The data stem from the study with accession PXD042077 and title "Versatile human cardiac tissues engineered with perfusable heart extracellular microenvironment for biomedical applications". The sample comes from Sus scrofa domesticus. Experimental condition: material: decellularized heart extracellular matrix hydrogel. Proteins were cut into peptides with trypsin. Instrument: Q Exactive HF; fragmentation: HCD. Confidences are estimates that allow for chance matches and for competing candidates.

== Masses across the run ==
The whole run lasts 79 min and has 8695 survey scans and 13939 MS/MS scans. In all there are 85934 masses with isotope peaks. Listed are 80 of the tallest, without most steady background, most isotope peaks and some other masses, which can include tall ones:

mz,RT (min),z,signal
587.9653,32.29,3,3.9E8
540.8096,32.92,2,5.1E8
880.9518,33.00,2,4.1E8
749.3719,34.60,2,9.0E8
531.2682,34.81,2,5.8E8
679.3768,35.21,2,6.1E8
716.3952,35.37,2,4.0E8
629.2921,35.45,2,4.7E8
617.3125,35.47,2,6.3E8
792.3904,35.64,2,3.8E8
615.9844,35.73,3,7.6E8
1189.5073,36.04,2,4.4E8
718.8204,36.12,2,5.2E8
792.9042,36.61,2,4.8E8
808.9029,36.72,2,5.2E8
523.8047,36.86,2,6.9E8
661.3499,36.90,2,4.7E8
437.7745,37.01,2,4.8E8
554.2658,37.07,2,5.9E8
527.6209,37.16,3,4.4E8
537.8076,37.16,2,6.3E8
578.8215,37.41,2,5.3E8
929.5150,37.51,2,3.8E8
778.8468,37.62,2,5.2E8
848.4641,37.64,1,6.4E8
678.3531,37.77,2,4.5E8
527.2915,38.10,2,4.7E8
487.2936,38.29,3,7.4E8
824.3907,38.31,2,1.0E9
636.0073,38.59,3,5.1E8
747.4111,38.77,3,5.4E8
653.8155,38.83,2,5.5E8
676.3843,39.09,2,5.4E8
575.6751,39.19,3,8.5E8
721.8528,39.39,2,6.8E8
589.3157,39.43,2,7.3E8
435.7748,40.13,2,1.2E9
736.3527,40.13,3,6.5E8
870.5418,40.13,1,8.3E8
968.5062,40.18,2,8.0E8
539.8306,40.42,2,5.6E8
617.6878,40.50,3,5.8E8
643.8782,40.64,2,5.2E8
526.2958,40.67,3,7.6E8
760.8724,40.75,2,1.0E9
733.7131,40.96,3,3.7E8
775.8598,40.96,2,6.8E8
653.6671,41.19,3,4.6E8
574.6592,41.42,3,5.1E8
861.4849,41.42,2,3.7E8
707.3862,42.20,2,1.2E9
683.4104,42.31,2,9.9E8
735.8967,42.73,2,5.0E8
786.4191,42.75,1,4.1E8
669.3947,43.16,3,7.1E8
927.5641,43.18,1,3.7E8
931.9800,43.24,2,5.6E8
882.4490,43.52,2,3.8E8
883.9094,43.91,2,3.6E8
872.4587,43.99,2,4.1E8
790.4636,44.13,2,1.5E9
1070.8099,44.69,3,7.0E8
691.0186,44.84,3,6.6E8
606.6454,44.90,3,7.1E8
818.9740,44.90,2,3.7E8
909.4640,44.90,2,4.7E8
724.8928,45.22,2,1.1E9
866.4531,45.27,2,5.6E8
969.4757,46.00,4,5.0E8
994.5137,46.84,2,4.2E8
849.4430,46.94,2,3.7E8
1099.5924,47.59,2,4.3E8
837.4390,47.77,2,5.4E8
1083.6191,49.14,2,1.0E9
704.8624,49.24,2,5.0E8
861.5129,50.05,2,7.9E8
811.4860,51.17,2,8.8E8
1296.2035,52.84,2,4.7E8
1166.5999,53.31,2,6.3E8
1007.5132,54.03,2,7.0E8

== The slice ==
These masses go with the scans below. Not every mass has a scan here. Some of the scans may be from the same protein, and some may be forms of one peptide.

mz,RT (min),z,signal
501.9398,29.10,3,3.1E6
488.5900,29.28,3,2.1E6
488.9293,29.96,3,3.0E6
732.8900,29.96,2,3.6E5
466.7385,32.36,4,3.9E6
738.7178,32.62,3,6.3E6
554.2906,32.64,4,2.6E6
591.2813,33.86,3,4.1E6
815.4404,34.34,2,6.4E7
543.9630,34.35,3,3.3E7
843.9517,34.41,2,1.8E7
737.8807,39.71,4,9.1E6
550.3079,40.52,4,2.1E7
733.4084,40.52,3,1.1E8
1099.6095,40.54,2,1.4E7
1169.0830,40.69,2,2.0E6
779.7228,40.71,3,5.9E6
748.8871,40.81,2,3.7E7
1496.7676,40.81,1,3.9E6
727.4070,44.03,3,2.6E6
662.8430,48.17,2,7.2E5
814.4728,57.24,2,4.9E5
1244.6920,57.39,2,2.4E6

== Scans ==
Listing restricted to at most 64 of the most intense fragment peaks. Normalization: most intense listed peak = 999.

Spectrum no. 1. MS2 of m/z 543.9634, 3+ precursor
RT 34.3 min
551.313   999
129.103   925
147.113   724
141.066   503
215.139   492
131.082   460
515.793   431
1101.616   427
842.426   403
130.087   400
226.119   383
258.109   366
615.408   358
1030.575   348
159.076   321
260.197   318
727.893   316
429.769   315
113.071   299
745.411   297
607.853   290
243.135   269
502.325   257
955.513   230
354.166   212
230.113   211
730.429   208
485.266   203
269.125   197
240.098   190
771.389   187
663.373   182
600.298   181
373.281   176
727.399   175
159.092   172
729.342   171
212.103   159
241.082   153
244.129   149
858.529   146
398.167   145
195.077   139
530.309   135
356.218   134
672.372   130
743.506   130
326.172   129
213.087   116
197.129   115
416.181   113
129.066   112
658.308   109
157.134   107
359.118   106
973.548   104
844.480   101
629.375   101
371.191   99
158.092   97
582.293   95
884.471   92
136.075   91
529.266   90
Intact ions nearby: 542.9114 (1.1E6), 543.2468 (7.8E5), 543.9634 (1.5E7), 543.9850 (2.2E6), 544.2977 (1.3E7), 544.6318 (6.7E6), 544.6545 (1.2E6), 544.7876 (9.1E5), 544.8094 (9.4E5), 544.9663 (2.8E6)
Shortlist:
  GTQEIAGDDKIELIK (0.99)
Peaks accounted for: 551.313 y10++, 129.103 y1-H2O+, 147.113 y1+, 141.066 b2-H2O+, 215.139 EI-CO internal, 131.082 a2+, 515.793 y9++, 1101.616 y10+, 130.087 y1-NH3+, 258.109 QE internal, 615.408 y5+, 1030.575 y9+, 159.076 b2+, 260.197 y2+, 727.893 y13-NH3++, 429.769 y7++, 607.853 y11++, 243.135 EI internal, 502.325 y4+, 230.113 TQ internal, 269.125 b3-H2O+, 240.098 QE-H2O internal, 663.373 y12-H2O++, 600.298 b6+, 373.281 y3+, 727.399 y13-H2O++, 212.103 TQ-H2O internal, 244.129 DK internal, 858.529 y7+, 398.167 b4-H2O+, 356.218 IEL internal, 672.372 y12++, 743.506 y6+, 416.181 b4+, 129.066 AG internal, 359.118 AGDD internal, 973.548 y8+, 371.191 QEI internal, 582.293 b6-H2O+, 529.266 b5+

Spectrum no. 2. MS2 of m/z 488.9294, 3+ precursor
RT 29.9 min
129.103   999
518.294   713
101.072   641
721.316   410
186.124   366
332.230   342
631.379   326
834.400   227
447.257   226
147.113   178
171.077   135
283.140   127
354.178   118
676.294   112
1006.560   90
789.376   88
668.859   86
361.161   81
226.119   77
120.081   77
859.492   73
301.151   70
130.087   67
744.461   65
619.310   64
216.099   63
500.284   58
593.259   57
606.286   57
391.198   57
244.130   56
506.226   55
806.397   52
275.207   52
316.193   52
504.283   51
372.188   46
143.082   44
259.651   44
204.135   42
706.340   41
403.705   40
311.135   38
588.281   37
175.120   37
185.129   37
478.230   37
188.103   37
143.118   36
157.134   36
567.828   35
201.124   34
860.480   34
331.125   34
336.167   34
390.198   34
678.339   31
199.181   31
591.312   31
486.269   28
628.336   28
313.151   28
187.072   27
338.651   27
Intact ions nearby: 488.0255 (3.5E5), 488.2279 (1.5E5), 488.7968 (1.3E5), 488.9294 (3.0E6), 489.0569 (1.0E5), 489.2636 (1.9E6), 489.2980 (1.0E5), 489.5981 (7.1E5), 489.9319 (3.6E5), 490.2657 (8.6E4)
Shortlist:
  (cam)-ASDKFDIIADGKK (0.90)
Peaks accounted for: 129.103 y1-H2O+, 518.294 y5+, 101.072 a1+, 721.316 b6+, 186.124 GK internal, 332.230 y3+, 631.379 y6+, 834.400 b7+, 447.257 y4+, 147.113 y1+, 1006.560 y9+, 668.859 y12++, 361.161 b6++, 120.081 F immonium, 859.492 y8+, 301.151 DGK internal, 130.087 y1-NH3+, 744.461 y7+, 216.099 b2+, 500.284 y5-H2O+, 606.286 b5+, 391.198 DKF internal, 244.130 DK internal, 506.226 DKFD internal, 275.207 y2+, 316.193 y6++, 504.283 KFDI internal, 372.188 ADGK internal, 259.651 y5++, 588.281 b5-H2O+, 185.129 IA internal, 478.230 SDKF internal, 188.103 a2+, 157.134 IA-CO internal, 567.828 y10++, 331.125 b3+, 187.072 AD internal

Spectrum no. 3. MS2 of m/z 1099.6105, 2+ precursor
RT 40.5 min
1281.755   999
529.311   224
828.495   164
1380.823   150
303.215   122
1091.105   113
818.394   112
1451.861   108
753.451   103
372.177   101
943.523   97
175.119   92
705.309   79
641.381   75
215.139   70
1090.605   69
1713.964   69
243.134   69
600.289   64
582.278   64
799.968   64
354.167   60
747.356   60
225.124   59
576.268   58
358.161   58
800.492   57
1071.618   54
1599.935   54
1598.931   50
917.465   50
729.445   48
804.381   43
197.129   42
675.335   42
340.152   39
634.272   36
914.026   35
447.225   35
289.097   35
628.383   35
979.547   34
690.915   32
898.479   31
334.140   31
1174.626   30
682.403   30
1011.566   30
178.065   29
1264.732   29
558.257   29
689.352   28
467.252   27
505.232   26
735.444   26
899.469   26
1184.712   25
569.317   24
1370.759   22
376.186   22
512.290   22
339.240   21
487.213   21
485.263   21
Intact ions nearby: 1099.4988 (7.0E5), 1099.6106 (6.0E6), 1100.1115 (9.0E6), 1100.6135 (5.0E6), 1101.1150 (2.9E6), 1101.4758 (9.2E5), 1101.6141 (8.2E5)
Shortlist:
  EIELDFAVPLKDVTVPEKR (0.99)
Peaks accounted for: 1281.755 y11+, 529.311 y4+, 828.495 y7+, 1380.823 y12+, 303.215 y2+, 1091.105 precursor-NH3++, 818.394 b7+, 1451.861 y13+, 372.177 b3+, 943.523 y8+, 175.119 y1+, 641.381 y11++, 215.139 a2+, 1090.605 precursor-H2O++, 1713.964 y15+, 243.134 b2+, 600.289 b5+, 582.278 b5-H2O+, 799.968 y14++, 354.167 b3-H2O+, 747.356 b6+, 225.124 b2-H2O+, 358.161 ELD internal, 1071.618 y9+, 1599.935 y14+ M+1, 1598.931 y14+, 917.465 b8+, 197.129 VP internal, 340.152 ELD-H2O internal, 914.026 y16++, 447.225 LDFA internal, 628.383 y5+, 690.915 y12++, 334.140 DFA internal, 682.403 y12-NH3++, 1264.732 y11-NH3+, 467.252 b4-H2O+, 505.232 ELDF internal, 1184.712 y10+, 376.186 LDF internal, 339.240 PLK internal, 485.263 b4+

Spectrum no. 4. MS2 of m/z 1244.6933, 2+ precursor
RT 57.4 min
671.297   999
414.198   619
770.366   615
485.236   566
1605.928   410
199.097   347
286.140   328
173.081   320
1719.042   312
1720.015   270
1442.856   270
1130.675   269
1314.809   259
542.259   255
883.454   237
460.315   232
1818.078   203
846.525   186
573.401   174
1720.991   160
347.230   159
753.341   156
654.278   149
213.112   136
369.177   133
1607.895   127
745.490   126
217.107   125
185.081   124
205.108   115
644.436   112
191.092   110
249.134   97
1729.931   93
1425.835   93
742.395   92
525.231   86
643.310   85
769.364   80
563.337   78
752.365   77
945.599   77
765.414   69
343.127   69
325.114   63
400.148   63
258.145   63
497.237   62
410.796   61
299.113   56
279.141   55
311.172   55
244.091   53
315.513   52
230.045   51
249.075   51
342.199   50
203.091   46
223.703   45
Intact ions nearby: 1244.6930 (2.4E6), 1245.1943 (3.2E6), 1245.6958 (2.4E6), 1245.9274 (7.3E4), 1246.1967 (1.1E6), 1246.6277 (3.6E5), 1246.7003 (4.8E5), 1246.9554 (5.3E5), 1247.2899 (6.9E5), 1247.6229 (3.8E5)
Shortlist:
  (cam)-LDQAGEVLYQALNAVTTAILTVK (0.75)
Peaks accounted for: 671.297 b6+, 414.198 b3+, 770.366 b7+, 485.236 b4+, 1605.928 y15+, 286.140 b2+, 1442.856 y14+, 1130.675 y11+, 1314.809 y13+, 542.259 b5+, 883.454 b8+, 460.315 y4+, 1818.078 y17+, 846.525 y8+, 573.401 y5+, 347.230 y3+, 753.341 b7-NH3+, 654.278 b6-NH3+, 745.490 y7+, 644.436 y6+, 1425.835 y14-NH3+, 525.231 b5-NH3+, 643.310 a6+, 752.365 b7-H2O+, 945.599 y9+, 258.145 a2+, 244.091 DQ internal

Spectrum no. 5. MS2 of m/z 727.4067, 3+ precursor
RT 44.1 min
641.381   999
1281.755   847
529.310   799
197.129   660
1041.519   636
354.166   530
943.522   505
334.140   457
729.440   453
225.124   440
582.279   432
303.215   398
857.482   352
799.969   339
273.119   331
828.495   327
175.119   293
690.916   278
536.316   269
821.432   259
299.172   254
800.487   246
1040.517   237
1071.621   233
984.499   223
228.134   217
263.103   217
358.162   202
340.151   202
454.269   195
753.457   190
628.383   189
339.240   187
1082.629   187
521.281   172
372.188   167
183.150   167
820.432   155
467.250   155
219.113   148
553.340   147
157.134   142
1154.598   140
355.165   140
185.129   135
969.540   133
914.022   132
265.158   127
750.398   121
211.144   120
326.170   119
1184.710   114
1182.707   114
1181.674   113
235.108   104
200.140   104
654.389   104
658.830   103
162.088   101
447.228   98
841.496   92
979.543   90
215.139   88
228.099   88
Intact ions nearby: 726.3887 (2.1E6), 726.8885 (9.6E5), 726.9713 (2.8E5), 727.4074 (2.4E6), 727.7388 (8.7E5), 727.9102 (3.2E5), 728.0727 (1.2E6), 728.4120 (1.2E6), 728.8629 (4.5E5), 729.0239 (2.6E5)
Relative to scan 3, the neutral mass is about 18.01 Da lighter. Shared peaks include that scan's y8+, y9+, y10+, y11+, y11++, y12++, y14++ and y16++. Moved by the same mass: scan 3's b3+ to 354.166, b4+ to 467.250, b5+ to 582.279.
Shortlist:
  EIE(-h2o)LDFAVPLKDVTVPEKR (0.80)
  E(-h2o)IELDFAVPLKDVTVPEKR (0.05)
Peaks accounted for, taking the likeliest candidate: 641.381 y11++, 1281.755 y11+, 529.310 y4+, 197.129 VP internal, 354.166 b3+, 943.522 y8+, 334.140 DFA internal, 225.124 b2-H2O+, 582.279 b5+, 303.215 y2+, 857.482 y15++, 799.969 y14++, 828.495 y7+, 175.119 y1+, 690.916 y12++, 536.316 y9++, 1071.621 y9+, 263.103 DF internal, 340.151 E(-h2o)LD internal, 454.269 PLKD internal, 628.383 y5+, 339.240 PLK internal, 183.150 PL-CO internal, 467.250 b4+, 219.113 FA internal, 969.540 y17++, 914.022 y16++, 265.158 y4++, 211.144 PL internal, 326.170 a3+, 1184.710 y10+, 235.108 DF-CO internal, 447.228 LDFA internal, 215.139 a2+

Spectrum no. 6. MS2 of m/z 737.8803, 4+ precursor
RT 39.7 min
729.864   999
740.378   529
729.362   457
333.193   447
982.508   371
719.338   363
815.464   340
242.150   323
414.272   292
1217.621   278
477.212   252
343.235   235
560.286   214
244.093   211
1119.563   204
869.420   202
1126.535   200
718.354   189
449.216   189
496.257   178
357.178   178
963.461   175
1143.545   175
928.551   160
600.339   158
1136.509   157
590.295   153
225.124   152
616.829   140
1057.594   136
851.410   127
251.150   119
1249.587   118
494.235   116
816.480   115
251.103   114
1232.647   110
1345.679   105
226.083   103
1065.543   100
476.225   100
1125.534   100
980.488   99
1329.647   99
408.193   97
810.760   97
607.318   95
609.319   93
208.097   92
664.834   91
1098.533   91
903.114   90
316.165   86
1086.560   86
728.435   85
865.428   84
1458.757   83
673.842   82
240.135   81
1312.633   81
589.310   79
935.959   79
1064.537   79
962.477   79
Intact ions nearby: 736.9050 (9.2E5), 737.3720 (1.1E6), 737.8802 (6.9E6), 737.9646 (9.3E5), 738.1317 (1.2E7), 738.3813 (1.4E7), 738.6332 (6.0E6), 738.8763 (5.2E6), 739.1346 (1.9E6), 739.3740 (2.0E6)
Shortlist:
  LQDYTGVEKDEVILQC(cam)EISKADAPVK (0.99)
Peaks accounted for: 815.464 y8+, 242.150 b2+, 414.272 y4+, 1217.621 y11+, 343.235 y3+, 869.420 b23+++, 357.178 b3+, 928.551 y9+, 600.339 y6+, 225.124 b2-NH3+, 1057.594 y10+, 1345.679 y12+, 609.319 y11++, 664.834 y12-NH3++, 903.114 y24+++, 1086.560 y19++, 728.435 y7+, 1458.757 y13+

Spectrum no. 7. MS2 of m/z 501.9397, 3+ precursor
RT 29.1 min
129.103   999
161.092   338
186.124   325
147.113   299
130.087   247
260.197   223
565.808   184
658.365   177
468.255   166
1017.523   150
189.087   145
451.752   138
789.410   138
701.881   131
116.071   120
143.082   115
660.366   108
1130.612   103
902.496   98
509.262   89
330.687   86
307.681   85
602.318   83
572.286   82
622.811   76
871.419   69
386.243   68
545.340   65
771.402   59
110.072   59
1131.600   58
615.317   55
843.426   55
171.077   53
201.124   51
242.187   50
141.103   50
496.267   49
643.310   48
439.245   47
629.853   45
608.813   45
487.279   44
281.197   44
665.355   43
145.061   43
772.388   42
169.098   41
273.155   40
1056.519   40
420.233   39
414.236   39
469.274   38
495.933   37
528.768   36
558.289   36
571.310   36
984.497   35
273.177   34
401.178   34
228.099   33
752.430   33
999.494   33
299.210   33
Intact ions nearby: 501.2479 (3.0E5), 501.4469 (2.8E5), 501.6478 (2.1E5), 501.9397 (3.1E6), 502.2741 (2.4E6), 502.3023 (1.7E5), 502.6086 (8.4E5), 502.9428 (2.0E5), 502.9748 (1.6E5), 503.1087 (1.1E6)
Shortlist:
  TSGKLDIEDREIK (0.99)
Peaks accounted for: 129.103 y1-H2O+, 161.092 a2+, 186.124 GK internal, 147.113 y1+, 130.087 y1-NH3+, 260.197 y2+, 565.808 y9++, 658.365 y11++, 468.255 y12+++, 1017.523 y8+, 189.087 b2+, 451.752 y7++, 789.410 y6+, 701.881 y12++, 660.366 y5+, 1130.612 y9+, 902.496 y7+, 509.262 y8++, 330.687 y5++, 602.318 b6+, 622.811 b11++, 386.243 SGKL internal, 545.340 y4+, 771.402 y6-H2O+, 171.077 b2-H2O+, 242.187 y2-H2O+, 496.267 precursor-NH3+++, 439.245 y11+++, 629.853 y10++, 145.061 SG internal, 772.388 y6-NH3+, 273.155 SGK internal, 414.236 GKLD internal, 469.274 b5-H2O+, 495.933 precursor-H2O+++, 558.289 b10++, 273.177 y4++, 401.178 EDR internal, 228.099 b3-H2O+, 299.210 GKL internal

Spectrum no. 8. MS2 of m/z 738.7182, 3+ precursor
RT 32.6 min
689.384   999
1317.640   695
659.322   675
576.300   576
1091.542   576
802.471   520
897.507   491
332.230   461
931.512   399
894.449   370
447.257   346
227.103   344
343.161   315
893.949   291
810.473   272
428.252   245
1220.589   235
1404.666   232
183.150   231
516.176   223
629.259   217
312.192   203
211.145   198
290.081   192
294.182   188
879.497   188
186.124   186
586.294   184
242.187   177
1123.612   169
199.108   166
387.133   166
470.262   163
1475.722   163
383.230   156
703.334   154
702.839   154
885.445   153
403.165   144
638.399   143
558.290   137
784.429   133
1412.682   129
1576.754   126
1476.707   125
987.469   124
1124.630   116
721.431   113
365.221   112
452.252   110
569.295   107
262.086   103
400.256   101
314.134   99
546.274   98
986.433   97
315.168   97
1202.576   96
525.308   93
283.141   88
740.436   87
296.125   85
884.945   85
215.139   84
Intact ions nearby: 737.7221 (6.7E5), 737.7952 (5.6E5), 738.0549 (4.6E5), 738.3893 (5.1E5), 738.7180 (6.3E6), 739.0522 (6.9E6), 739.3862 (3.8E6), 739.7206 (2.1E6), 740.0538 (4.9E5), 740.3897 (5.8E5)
Shortlist:
  LKGEPLTASPEC(cam)EIIEDGKK (0.99)
Peaks accounted for: 689.384 y6+, 1317.640 y11+, 659.322 y11++, 576.300 y5+, 1091.542 y9+, 802.471 y7+, 897.507 b9+, 332.230 y3+, 931.512 y8+, 894.449 y16++ M+1, 447.257 y4+, 227.103 EP internal, 893.949 y16++, 810.473 b8+, 428.252 b4+, 1220.589 y10+, 1404.666 y12+, 183.150 PL-CO internal, 516.176 PEC(cam)E internal, 629.259 PEC(cam)EI internal, 312.192 PLT internal, 211.145 PL internal, 290.081 EC(cam) internal, 294.182 PLT-H2O internal, 879.497 b9-H2O+, 186.124 KG internal, 242.187 b2+, 1123.612 b11+, 199.108 EP-CO internal, 387.133 PEC(cam) internal, 470.262 PLTAS internal, 1475.722 y13+, 383.230 PLTA internal, 703.334 y12++ M+1, 702.839 y12++, 885.445 y16-NH3++, 403.165 C(cam)EI internal, 558.290 y5-H2O+, 1412.682 b13+, 1576.754 y14+, 721.431 b7-H2O+, 262.086 EC(cam)-CO internal, 400.256 a4+, 314.134 SPE internal, 546.274 y9++, 315.168 KGE internal, 1202.576 y10-H2O+, 525.308 b5+, 296.125 SPE-H2O internal, 884.945 y16-H2O++, 215.139 LT internal

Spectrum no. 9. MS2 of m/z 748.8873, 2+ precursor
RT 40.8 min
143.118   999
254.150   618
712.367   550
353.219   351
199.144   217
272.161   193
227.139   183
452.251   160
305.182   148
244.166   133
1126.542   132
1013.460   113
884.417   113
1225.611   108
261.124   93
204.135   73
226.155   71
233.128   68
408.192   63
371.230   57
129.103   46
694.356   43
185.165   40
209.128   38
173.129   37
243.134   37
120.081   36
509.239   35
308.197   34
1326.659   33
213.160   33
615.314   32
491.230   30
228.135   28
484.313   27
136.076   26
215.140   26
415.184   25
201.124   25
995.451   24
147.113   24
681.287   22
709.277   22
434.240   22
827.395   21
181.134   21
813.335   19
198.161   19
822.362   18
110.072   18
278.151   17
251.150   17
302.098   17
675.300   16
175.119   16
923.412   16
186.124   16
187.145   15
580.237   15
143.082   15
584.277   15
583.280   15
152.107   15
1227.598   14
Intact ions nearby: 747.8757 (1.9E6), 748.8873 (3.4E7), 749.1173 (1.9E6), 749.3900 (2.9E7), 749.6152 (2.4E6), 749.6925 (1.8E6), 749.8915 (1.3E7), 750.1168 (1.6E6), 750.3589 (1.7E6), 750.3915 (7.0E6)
Shortlist:
  (cam)-LTVLEGDPYFTGK (0.90)
Peaks accounted for: 143.118 a1+, 254.150 b2-H2O+, 712.367 y6+, 353.219 b3-H2O+, 272.161 b2+, 452.251 y4+, 305.182 y3+, 244.166 a2+, 1126.542 y10+, 1013.460 y9+, 884.417 y8+, 1225.611 y11+, 261.124 PY internal, 204.135 y2+, 233.128 PY-CO internal, 408.192 PYF internal, 371.230 b3+, 129.103 y1-H2O+, 694.356 y6-H2O+, 185.165 VL-CO internal, 173.129 TV-CO internal, 243.134 LE internal, 120.081 F immonium, 509.239 PYFT internal, 1326.659 y12+, 213.160 VL internal, 615.314 y5+, 484.313 b4+, 136.076 Y immonium, 215.140 LE-CO internal, 415.184 LEGD internal, 201.124 TV internal, 995.451 y9-H2O+, 147.113 y1+, 434.240 y4-H2O+, 827.395 y7+, 302.098 EGD internal, 186.124 y2-H2O+

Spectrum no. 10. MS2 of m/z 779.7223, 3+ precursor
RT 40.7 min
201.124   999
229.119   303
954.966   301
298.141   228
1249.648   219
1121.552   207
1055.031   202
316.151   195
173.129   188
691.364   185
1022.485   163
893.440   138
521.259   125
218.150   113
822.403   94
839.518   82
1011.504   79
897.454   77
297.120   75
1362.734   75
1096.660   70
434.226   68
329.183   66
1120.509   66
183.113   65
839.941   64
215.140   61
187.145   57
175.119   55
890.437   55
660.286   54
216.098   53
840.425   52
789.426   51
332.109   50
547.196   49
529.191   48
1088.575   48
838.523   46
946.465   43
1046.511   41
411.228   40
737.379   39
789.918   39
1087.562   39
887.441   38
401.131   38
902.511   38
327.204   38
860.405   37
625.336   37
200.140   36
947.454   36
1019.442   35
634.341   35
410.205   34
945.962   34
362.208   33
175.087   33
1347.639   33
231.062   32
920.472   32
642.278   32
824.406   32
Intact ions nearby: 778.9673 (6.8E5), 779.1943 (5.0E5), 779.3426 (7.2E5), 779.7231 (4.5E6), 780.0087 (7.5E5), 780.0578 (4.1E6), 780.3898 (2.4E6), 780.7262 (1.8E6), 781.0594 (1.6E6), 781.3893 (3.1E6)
Shortlist:
  DLSIDDTSQIKVEAMGLSSEAK (0.99)
Peaks accounted for: 201.124 a2+, 229.119 b2+, 954.966 y18++, 298.141 b3-H2O+, 1249.648 y12+, 1121.552 y11+, 1055.031 y20++, 316.151 b3+, 691.364 y7+, 1022.485 y10+, 893.440 y9+, 521.259 y5+, 218.150 y2+, 822.403 y8+, 1011.504 y19++, 897.454 y17++, 1362.734 y13+, 434.226 y4+, 329.183 y3-H2O+, 839.941 y16++, 216.098 SQ internal, 332.109 DDT internal, 946.465 y18-H2O++ M+1, 1046.511 y20-NH3++, 411.228 b4-H2O+, 737.379 y14-NH3++, 200.140 y2-H2O+, 634.341 y6+, 945.962 y18-H2O++, 231.062 DD internal

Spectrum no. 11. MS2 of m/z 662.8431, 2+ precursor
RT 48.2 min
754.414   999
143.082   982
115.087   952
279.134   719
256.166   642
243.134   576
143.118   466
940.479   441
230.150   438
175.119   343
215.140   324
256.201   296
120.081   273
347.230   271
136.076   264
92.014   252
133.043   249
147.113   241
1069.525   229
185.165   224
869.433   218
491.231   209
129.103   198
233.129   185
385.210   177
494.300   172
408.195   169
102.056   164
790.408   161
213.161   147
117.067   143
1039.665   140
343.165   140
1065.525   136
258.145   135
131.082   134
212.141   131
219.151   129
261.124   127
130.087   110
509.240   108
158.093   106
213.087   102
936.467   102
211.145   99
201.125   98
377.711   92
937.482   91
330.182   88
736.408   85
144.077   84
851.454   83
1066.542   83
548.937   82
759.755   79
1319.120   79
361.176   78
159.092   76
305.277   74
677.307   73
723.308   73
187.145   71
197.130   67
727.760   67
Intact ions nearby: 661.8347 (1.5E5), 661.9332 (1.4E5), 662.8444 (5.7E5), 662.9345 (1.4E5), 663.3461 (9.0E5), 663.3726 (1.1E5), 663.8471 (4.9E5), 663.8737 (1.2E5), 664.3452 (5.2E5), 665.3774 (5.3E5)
Shortlist:
  (carb)-VLEADPYFTVK (0.90)
Peaks accounted for: 754.414 y6+, 143.082 b1+, 115.087 a1+, 256.166 b2+, 243.134 LE internal, 940.479 y8+, 215.140 LE-CO internal, 120.081 F immonium, 347.230 y3+, 136.076 Y immonium, 147.113 y1+, 1069.525 y9+, 129.103 y1-H2O+, 233.129 PY-CO internal, 385.210 b3+, 494.300 y4+, 408.195 PYF internal, 102.056 E immonium, 261.124 PY internal, 130.087 y1-NH3+, 509.240 PYFT internal, 213.087 DP internal, 201.125 TV internal, 377.711 y6++, 736.408 y6-H2O+

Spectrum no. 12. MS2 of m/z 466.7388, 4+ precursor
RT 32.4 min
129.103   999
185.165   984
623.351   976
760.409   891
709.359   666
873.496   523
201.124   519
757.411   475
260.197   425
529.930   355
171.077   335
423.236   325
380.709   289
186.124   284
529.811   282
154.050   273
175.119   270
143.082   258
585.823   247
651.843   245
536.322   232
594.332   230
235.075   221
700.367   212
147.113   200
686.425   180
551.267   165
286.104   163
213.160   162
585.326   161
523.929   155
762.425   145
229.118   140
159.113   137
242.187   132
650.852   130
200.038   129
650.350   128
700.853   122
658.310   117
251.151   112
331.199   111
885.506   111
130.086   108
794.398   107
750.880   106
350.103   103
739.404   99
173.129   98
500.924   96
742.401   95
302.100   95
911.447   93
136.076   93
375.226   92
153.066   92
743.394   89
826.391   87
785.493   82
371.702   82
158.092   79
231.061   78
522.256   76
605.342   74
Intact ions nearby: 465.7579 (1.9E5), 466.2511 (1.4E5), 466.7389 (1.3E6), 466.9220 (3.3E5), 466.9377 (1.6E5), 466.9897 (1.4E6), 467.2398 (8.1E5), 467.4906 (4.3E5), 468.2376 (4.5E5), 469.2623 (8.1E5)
Shortlist:
  LVSM(ox)DDEGKIHSITFR (0.99)
Peaks accounted for: 185.165 a2+, 623.351 y5+, 760.409 y6+, 709.359 y12++, 873.496 y7+, 201.124 SI internal, 423.236 y3+, 380.709 y6++, 186.124 GK internal, 529.811 y9++, 175.119 y1+, 585.823 y10-NH3++, 651.843 y11++, 536.322 y4+, 594.332 y10++, 235.075 SM(ox) internal, 551.267 y14+++, 213.160 b2+, 585.326 y10-H2O++, 242.187 KI internal, 700.853 y12-NH3++, 251.151 IH internal, 794.398 y14-CH4SO++, 350.103 SM(ox)D internal, 173.129 SI-CO internal, 742.401 y6-H2O+, 302.100 DEG internal, 826.391 y14++, 371.702 y6-H2O++, 158.092 y1-NH3+, 231.061 DD internal, 522.256 y13+++, 605.342 y5-H2O+

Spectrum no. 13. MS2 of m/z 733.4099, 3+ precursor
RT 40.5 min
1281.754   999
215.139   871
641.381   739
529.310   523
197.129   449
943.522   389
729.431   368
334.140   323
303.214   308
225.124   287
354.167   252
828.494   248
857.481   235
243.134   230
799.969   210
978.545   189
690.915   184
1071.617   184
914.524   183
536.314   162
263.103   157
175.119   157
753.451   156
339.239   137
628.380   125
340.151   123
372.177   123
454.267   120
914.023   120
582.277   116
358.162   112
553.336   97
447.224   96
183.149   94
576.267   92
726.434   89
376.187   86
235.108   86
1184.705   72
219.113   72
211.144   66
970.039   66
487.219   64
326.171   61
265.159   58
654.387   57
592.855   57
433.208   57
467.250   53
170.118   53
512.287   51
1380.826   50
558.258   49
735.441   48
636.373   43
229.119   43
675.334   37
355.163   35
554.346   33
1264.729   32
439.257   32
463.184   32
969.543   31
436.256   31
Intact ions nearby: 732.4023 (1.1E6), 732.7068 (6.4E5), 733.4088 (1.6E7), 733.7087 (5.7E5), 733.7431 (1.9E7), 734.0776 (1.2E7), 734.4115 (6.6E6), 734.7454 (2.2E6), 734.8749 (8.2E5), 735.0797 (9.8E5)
The same neutral mass as scan 3, at another charge and at about the same time. Recurring here: scan 3's y9+, y10+, y11+, y11++, y12+, y12++, y14++ and y16++.
Shortlist:
  EIELDFAVPLKDVTVPEKR (0.99)
Peaks accounted for: 1281.754 y11+, 215.139 a2+, 641.381 y11++, 529.310 y4+, 197.129 VP internal, 943.522 y8+, 729.431 y6+, 334.140 DFA internal, 303.214 y2+, 225.124 b2-H2O+, 354.167 b3-H2O+, 828.494 y7+, 857.481 y15++, 243.134 b2+, 799.969 y14++, 978.545 y17++, 690.915 y12++, 1071.617 y9+, 914.524 y16++ M+1, 536.314 y9++, 263.103 DF internal, 175.119 y1+, 339.239 PLK internal, 628.380 y5+, 340.151 ELD-H2O internal, 372.177 b3+, 454.267 PLKD internal, 914.023 y16++, 582.277 b5-H2O+, 358.162 ELD internal, 553.336 PLKDV internal, 447.224 LDFA internal, 183.149 PL-CO internal, 726.434 y13++, 376.187 LDF internal, 235.108 DF-CO internal, 1184.705 y10+, 219.113 FA internal, 211.144 PL internal, 970.039 y17-NH3++, 326.171 VPE internal, 265.159 y4++, 654.387 PLKDVT internal, 592.855 y10++, 433.208 DFAV internal, 467.250 b4-H2O+, 512.287 y4-NH3+, 1380.826 y12+, 229.119 LD internal, 1264.729 y11-NH3+, 969.543 y17-H2O++

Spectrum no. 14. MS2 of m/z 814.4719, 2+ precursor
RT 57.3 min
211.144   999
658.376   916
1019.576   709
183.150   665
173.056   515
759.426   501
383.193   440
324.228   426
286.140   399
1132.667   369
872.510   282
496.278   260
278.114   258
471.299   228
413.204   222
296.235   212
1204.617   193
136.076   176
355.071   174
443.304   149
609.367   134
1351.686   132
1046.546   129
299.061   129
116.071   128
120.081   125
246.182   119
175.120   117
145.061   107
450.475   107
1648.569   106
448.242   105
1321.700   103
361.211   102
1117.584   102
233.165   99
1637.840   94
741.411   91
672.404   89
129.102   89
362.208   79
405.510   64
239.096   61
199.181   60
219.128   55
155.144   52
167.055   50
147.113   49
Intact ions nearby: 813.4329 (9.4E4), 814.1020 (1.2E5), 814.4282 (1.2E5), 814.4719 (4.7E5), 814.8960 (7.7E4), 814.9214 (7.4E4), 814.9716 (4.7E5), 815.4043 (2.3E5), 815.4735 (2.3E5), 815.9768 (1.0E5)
Shortlist:
  (carb)-ELPLIFITPLSDVK (0.90)
Peaks accounted for: 211.144 LP internal, 658.376 y6+, 1019.576 y9+, 183.150 LP-CO internal, 173.056 b1+, 759.426 y7+, 383.193 b3+, 324.228 LPL internal, 286.140 b2+, 1132.667 y10+, 872.510 y8+, 496.278 b4+, 471.299 PLIF internal, 413.204 PLSD internal, 609.367 b5+, 120.081 F immonium, 246.182 y2+, 145.061 a1+, 448.242 y4+, 361.211 y3+, 741.411 y7-H2O+, 129.102 y1-H2O+, 362.208 FIT internal, 147.113 y1+

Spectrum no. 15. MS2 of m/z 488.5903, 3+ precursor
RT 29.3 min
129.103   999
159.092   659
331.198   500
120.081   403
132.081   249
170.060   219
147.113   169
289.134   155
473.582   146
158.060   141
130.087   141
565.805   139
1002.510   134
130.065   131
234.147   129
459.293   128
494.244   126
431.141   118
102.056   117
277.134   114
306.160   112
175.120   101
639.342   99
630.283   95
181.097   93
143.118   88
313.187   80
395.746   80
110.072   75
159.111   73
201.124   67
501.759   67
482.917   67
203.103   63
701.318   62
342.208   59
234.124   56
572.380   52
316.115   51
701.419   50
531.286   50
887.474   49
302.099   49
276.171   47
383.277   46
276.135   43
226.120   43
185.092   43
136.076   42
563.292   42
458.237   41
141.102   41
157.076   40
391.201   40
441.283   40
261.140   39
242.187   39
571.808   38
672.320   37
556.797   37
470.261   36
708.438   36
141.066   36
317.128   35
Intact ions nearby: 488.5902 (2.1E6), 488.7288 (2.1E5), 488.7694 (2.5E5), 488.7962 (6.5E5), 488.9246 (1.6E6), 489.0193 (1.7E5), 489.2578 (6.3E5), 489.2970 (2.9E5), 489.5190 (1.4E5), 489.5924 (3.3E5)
Shortlist:
  WFKDGEEIKPSK (0.99)
Peaks accounted for: 129.103 y1-H2O+, 159.092 W immonium, 331.198 y3+, 120.081 F immonium, 147.113 y1+, 130.087 y1-NH3+, 565.805 y10++, 1002.510 y9+, 234.147 y2+, 459.293 y4+, 431.141 DGEE internal, 102.056 E immonium, 306.160 a2+, 639.342 y11++, 313.187 y3-H2O+, 501.759 y9++, 482.917 precursor-NH3+++, 342.208 y6-H2O++, 572.380 y5+, 316.115 GEE internal, 701.419 y6+, 302.099 DGE internal, 276.171 FK internal, 185.092 PS internal, 391.201 FKD internal, 441.283 y4-H2O+, 242.187 IK internal, 556.797 y10-H2O++

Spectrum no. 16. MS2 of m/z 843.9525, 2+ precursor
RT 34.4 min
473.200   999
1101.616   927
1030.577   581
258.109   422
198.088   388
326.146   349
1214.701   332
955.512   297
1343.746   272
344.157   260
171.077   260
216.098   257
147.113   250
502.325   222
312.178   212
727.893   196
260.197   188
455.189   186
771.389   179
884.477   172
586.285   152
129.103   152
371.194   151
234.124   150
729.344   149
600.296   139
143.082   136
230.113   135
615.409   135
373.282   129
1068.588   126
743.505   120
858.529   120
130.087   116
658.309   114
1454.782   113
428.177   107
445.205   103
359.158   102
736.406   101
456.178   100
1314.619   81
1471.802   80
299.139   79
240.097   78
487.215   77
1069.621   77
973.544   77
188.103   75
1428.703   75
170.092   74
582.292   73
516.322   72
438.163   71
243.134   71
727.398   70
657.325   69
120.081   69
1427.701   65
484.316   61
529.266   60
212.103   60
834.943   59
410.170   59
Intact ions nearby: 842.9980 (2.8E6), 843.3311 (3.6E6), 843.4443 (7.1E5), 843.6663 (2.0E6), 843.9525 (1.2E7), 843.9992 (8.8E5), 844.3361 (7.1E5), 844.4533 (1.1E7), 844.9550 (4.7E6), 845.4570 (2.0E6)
Against scan 1, the neutral mass is about 57.02 Da heavier. Recurring here: scan 1's y2+, y3+, y4+, y5+, y6+, y7+, y9+ and y10+. Moved by the same mass: that scan's b2+ to 216.098, b4+ to 473.200, b5+ to 586.285, b6+ to 657.325.
Shortlist:
  (cam)-GTQEIAGDDKIELIK (0.70)
Peaks accounted for: 473.200 b4+, 1101.616 y10+, 1030.577 y9+, 258.109 QE internal, 198.088 b2-H2O+, 326.146 b3-H2O+, 1214.701 y11+, 1343.746 y12+, 344.157 b3+, 216.098 b2+, 147.113 y1+, 502.325 y4+, 727.893 y13-NH3++, 260.197 y2+, 455.189 b4-H2O+, 586.285 b5+, 129.103 y1-H2O+, 371.194 QEI internal, 230.113 TQ internal, 615.409 y5+, 373.282 y3+, 743.505 y6+, 858.529 y7+, 130.087 y1-NH3+, 1454.782 y13-NH3+, 445.205 a4+, 359.158 TQE internal, 736.406 y13++, 456.178 b4-NH3+, 1314.619 b12+, 1471.802 y13+, 240.097 QE-H2O internal, 188.103 a2+, 1428.703 b13+ M+1, 243.134 EI internal, 727.398 y13-H2O++, 657.325 b6+, 1427.701 b13+, 484.316 y4-H2O+, 212.103 TQ-H2O internal, 834.943 precursor-H2O++

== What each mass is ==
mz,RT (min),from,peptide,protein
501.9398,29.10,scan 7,TSGKLDIEDREIK,Titin (A0A8D0P1X1)
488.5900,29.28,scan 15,WFKDGEEIKPSK,Titin (A0A8D0P1X1)
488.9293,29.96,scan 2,(cam)-ASDKFDIIADGKK,Titin (A0A8D0P1X1)
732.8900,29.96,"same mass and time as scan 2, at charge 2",(cam)-ASDKFDIIADGKK,Titin (A0A8D0P1X1)
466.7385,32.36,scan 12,LVSM(ox)DDEGKIHSITFR,Titin (A0A8D0P1X1)
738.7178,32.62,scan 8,LKGEPLTASPEC(cam)EIIEDGKK,Titin (A0A8D0P1X1)
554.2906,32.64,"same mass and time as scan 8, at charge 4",LKGEPLTASPEC(cam)EIIEDGKK,Titin (A0A8D0P1X1)
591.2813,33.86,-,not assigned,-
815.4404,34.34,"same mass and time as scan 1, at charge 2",GTQEIAGDDKIELIK,Titin (A0A8D0P1X1)
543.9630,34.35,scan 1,GTQEIAGDDKIELIK,Titin (A0A8D0P1X1)
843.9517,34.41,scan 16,(cam)-GTQEIAGDDKIELIK (uncertain),"Titin (A0A8D0P1X1), if the peptide is right"
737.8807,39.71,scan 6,LQDYTGVEKDEVILQC(cam)EISKADAPVK,Titin (A0A8D0P1X1)
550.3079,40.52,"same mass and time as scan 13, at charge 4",EIELDFAVPLKDVTVPEKR,Titin (A0A8D0P1X1)
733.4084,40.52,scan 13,EIELDFAVPLKDVTVPEKR,Titin (A0A8D0P1X1)
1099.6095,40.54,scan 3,EIELDFAVPLKDVTVPEKR,Titin (A0A8D0P1X1)
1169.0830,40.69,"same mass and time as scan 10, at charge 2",DLSIDDTSQIKVEAMGLSSEAK,Titin (A0A8D0P1X1)
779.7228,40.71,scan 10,DLSIDDTSQIKVEAMGLSSEAK,Titin (A0A8D0P1X1)
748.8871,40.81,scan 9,(cam)-LTVLEGDPYFTGK,Titin (A0A8D0P1X1)
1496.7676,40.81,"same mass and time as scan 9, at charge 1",(cam)-LTVLEGDPYFTGK,Titin (A0A8D0P1X1)
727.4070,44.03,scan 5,EIE(-h2o)LDFAVPLKDVTVPEKR (site uncertain),Titin (A0A8D0P1X1)
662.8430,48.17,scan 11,(carb)-VLEADPYFTVK,Titin (A0A8D0P1X1)
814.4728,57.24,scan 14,(carb)-ELPLIFITPLSDVK,Titin (A0A8D0P1X1)
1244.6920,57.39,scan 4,(cam)-LDQAGEVLYQALNAVTTAILTVK (uncertain),"Titin (A0A8D0P1X1), if the peptide is right"

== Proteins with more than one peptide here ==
- Scans 1, 2, 3, 5, 6, 7, 8, 9, 10, 11, 12, 13, 14 and 15: 12 peptides of Titin (A0A8D0P1X1). These scans cover residues 5091-5109, 5134-5146, 5266-5276, 5393-5412, 5445-5458, 5483-5497, 5581-5669 and 5704-5716 of its 27034 residues. Scans 4 and 16 may belong here too.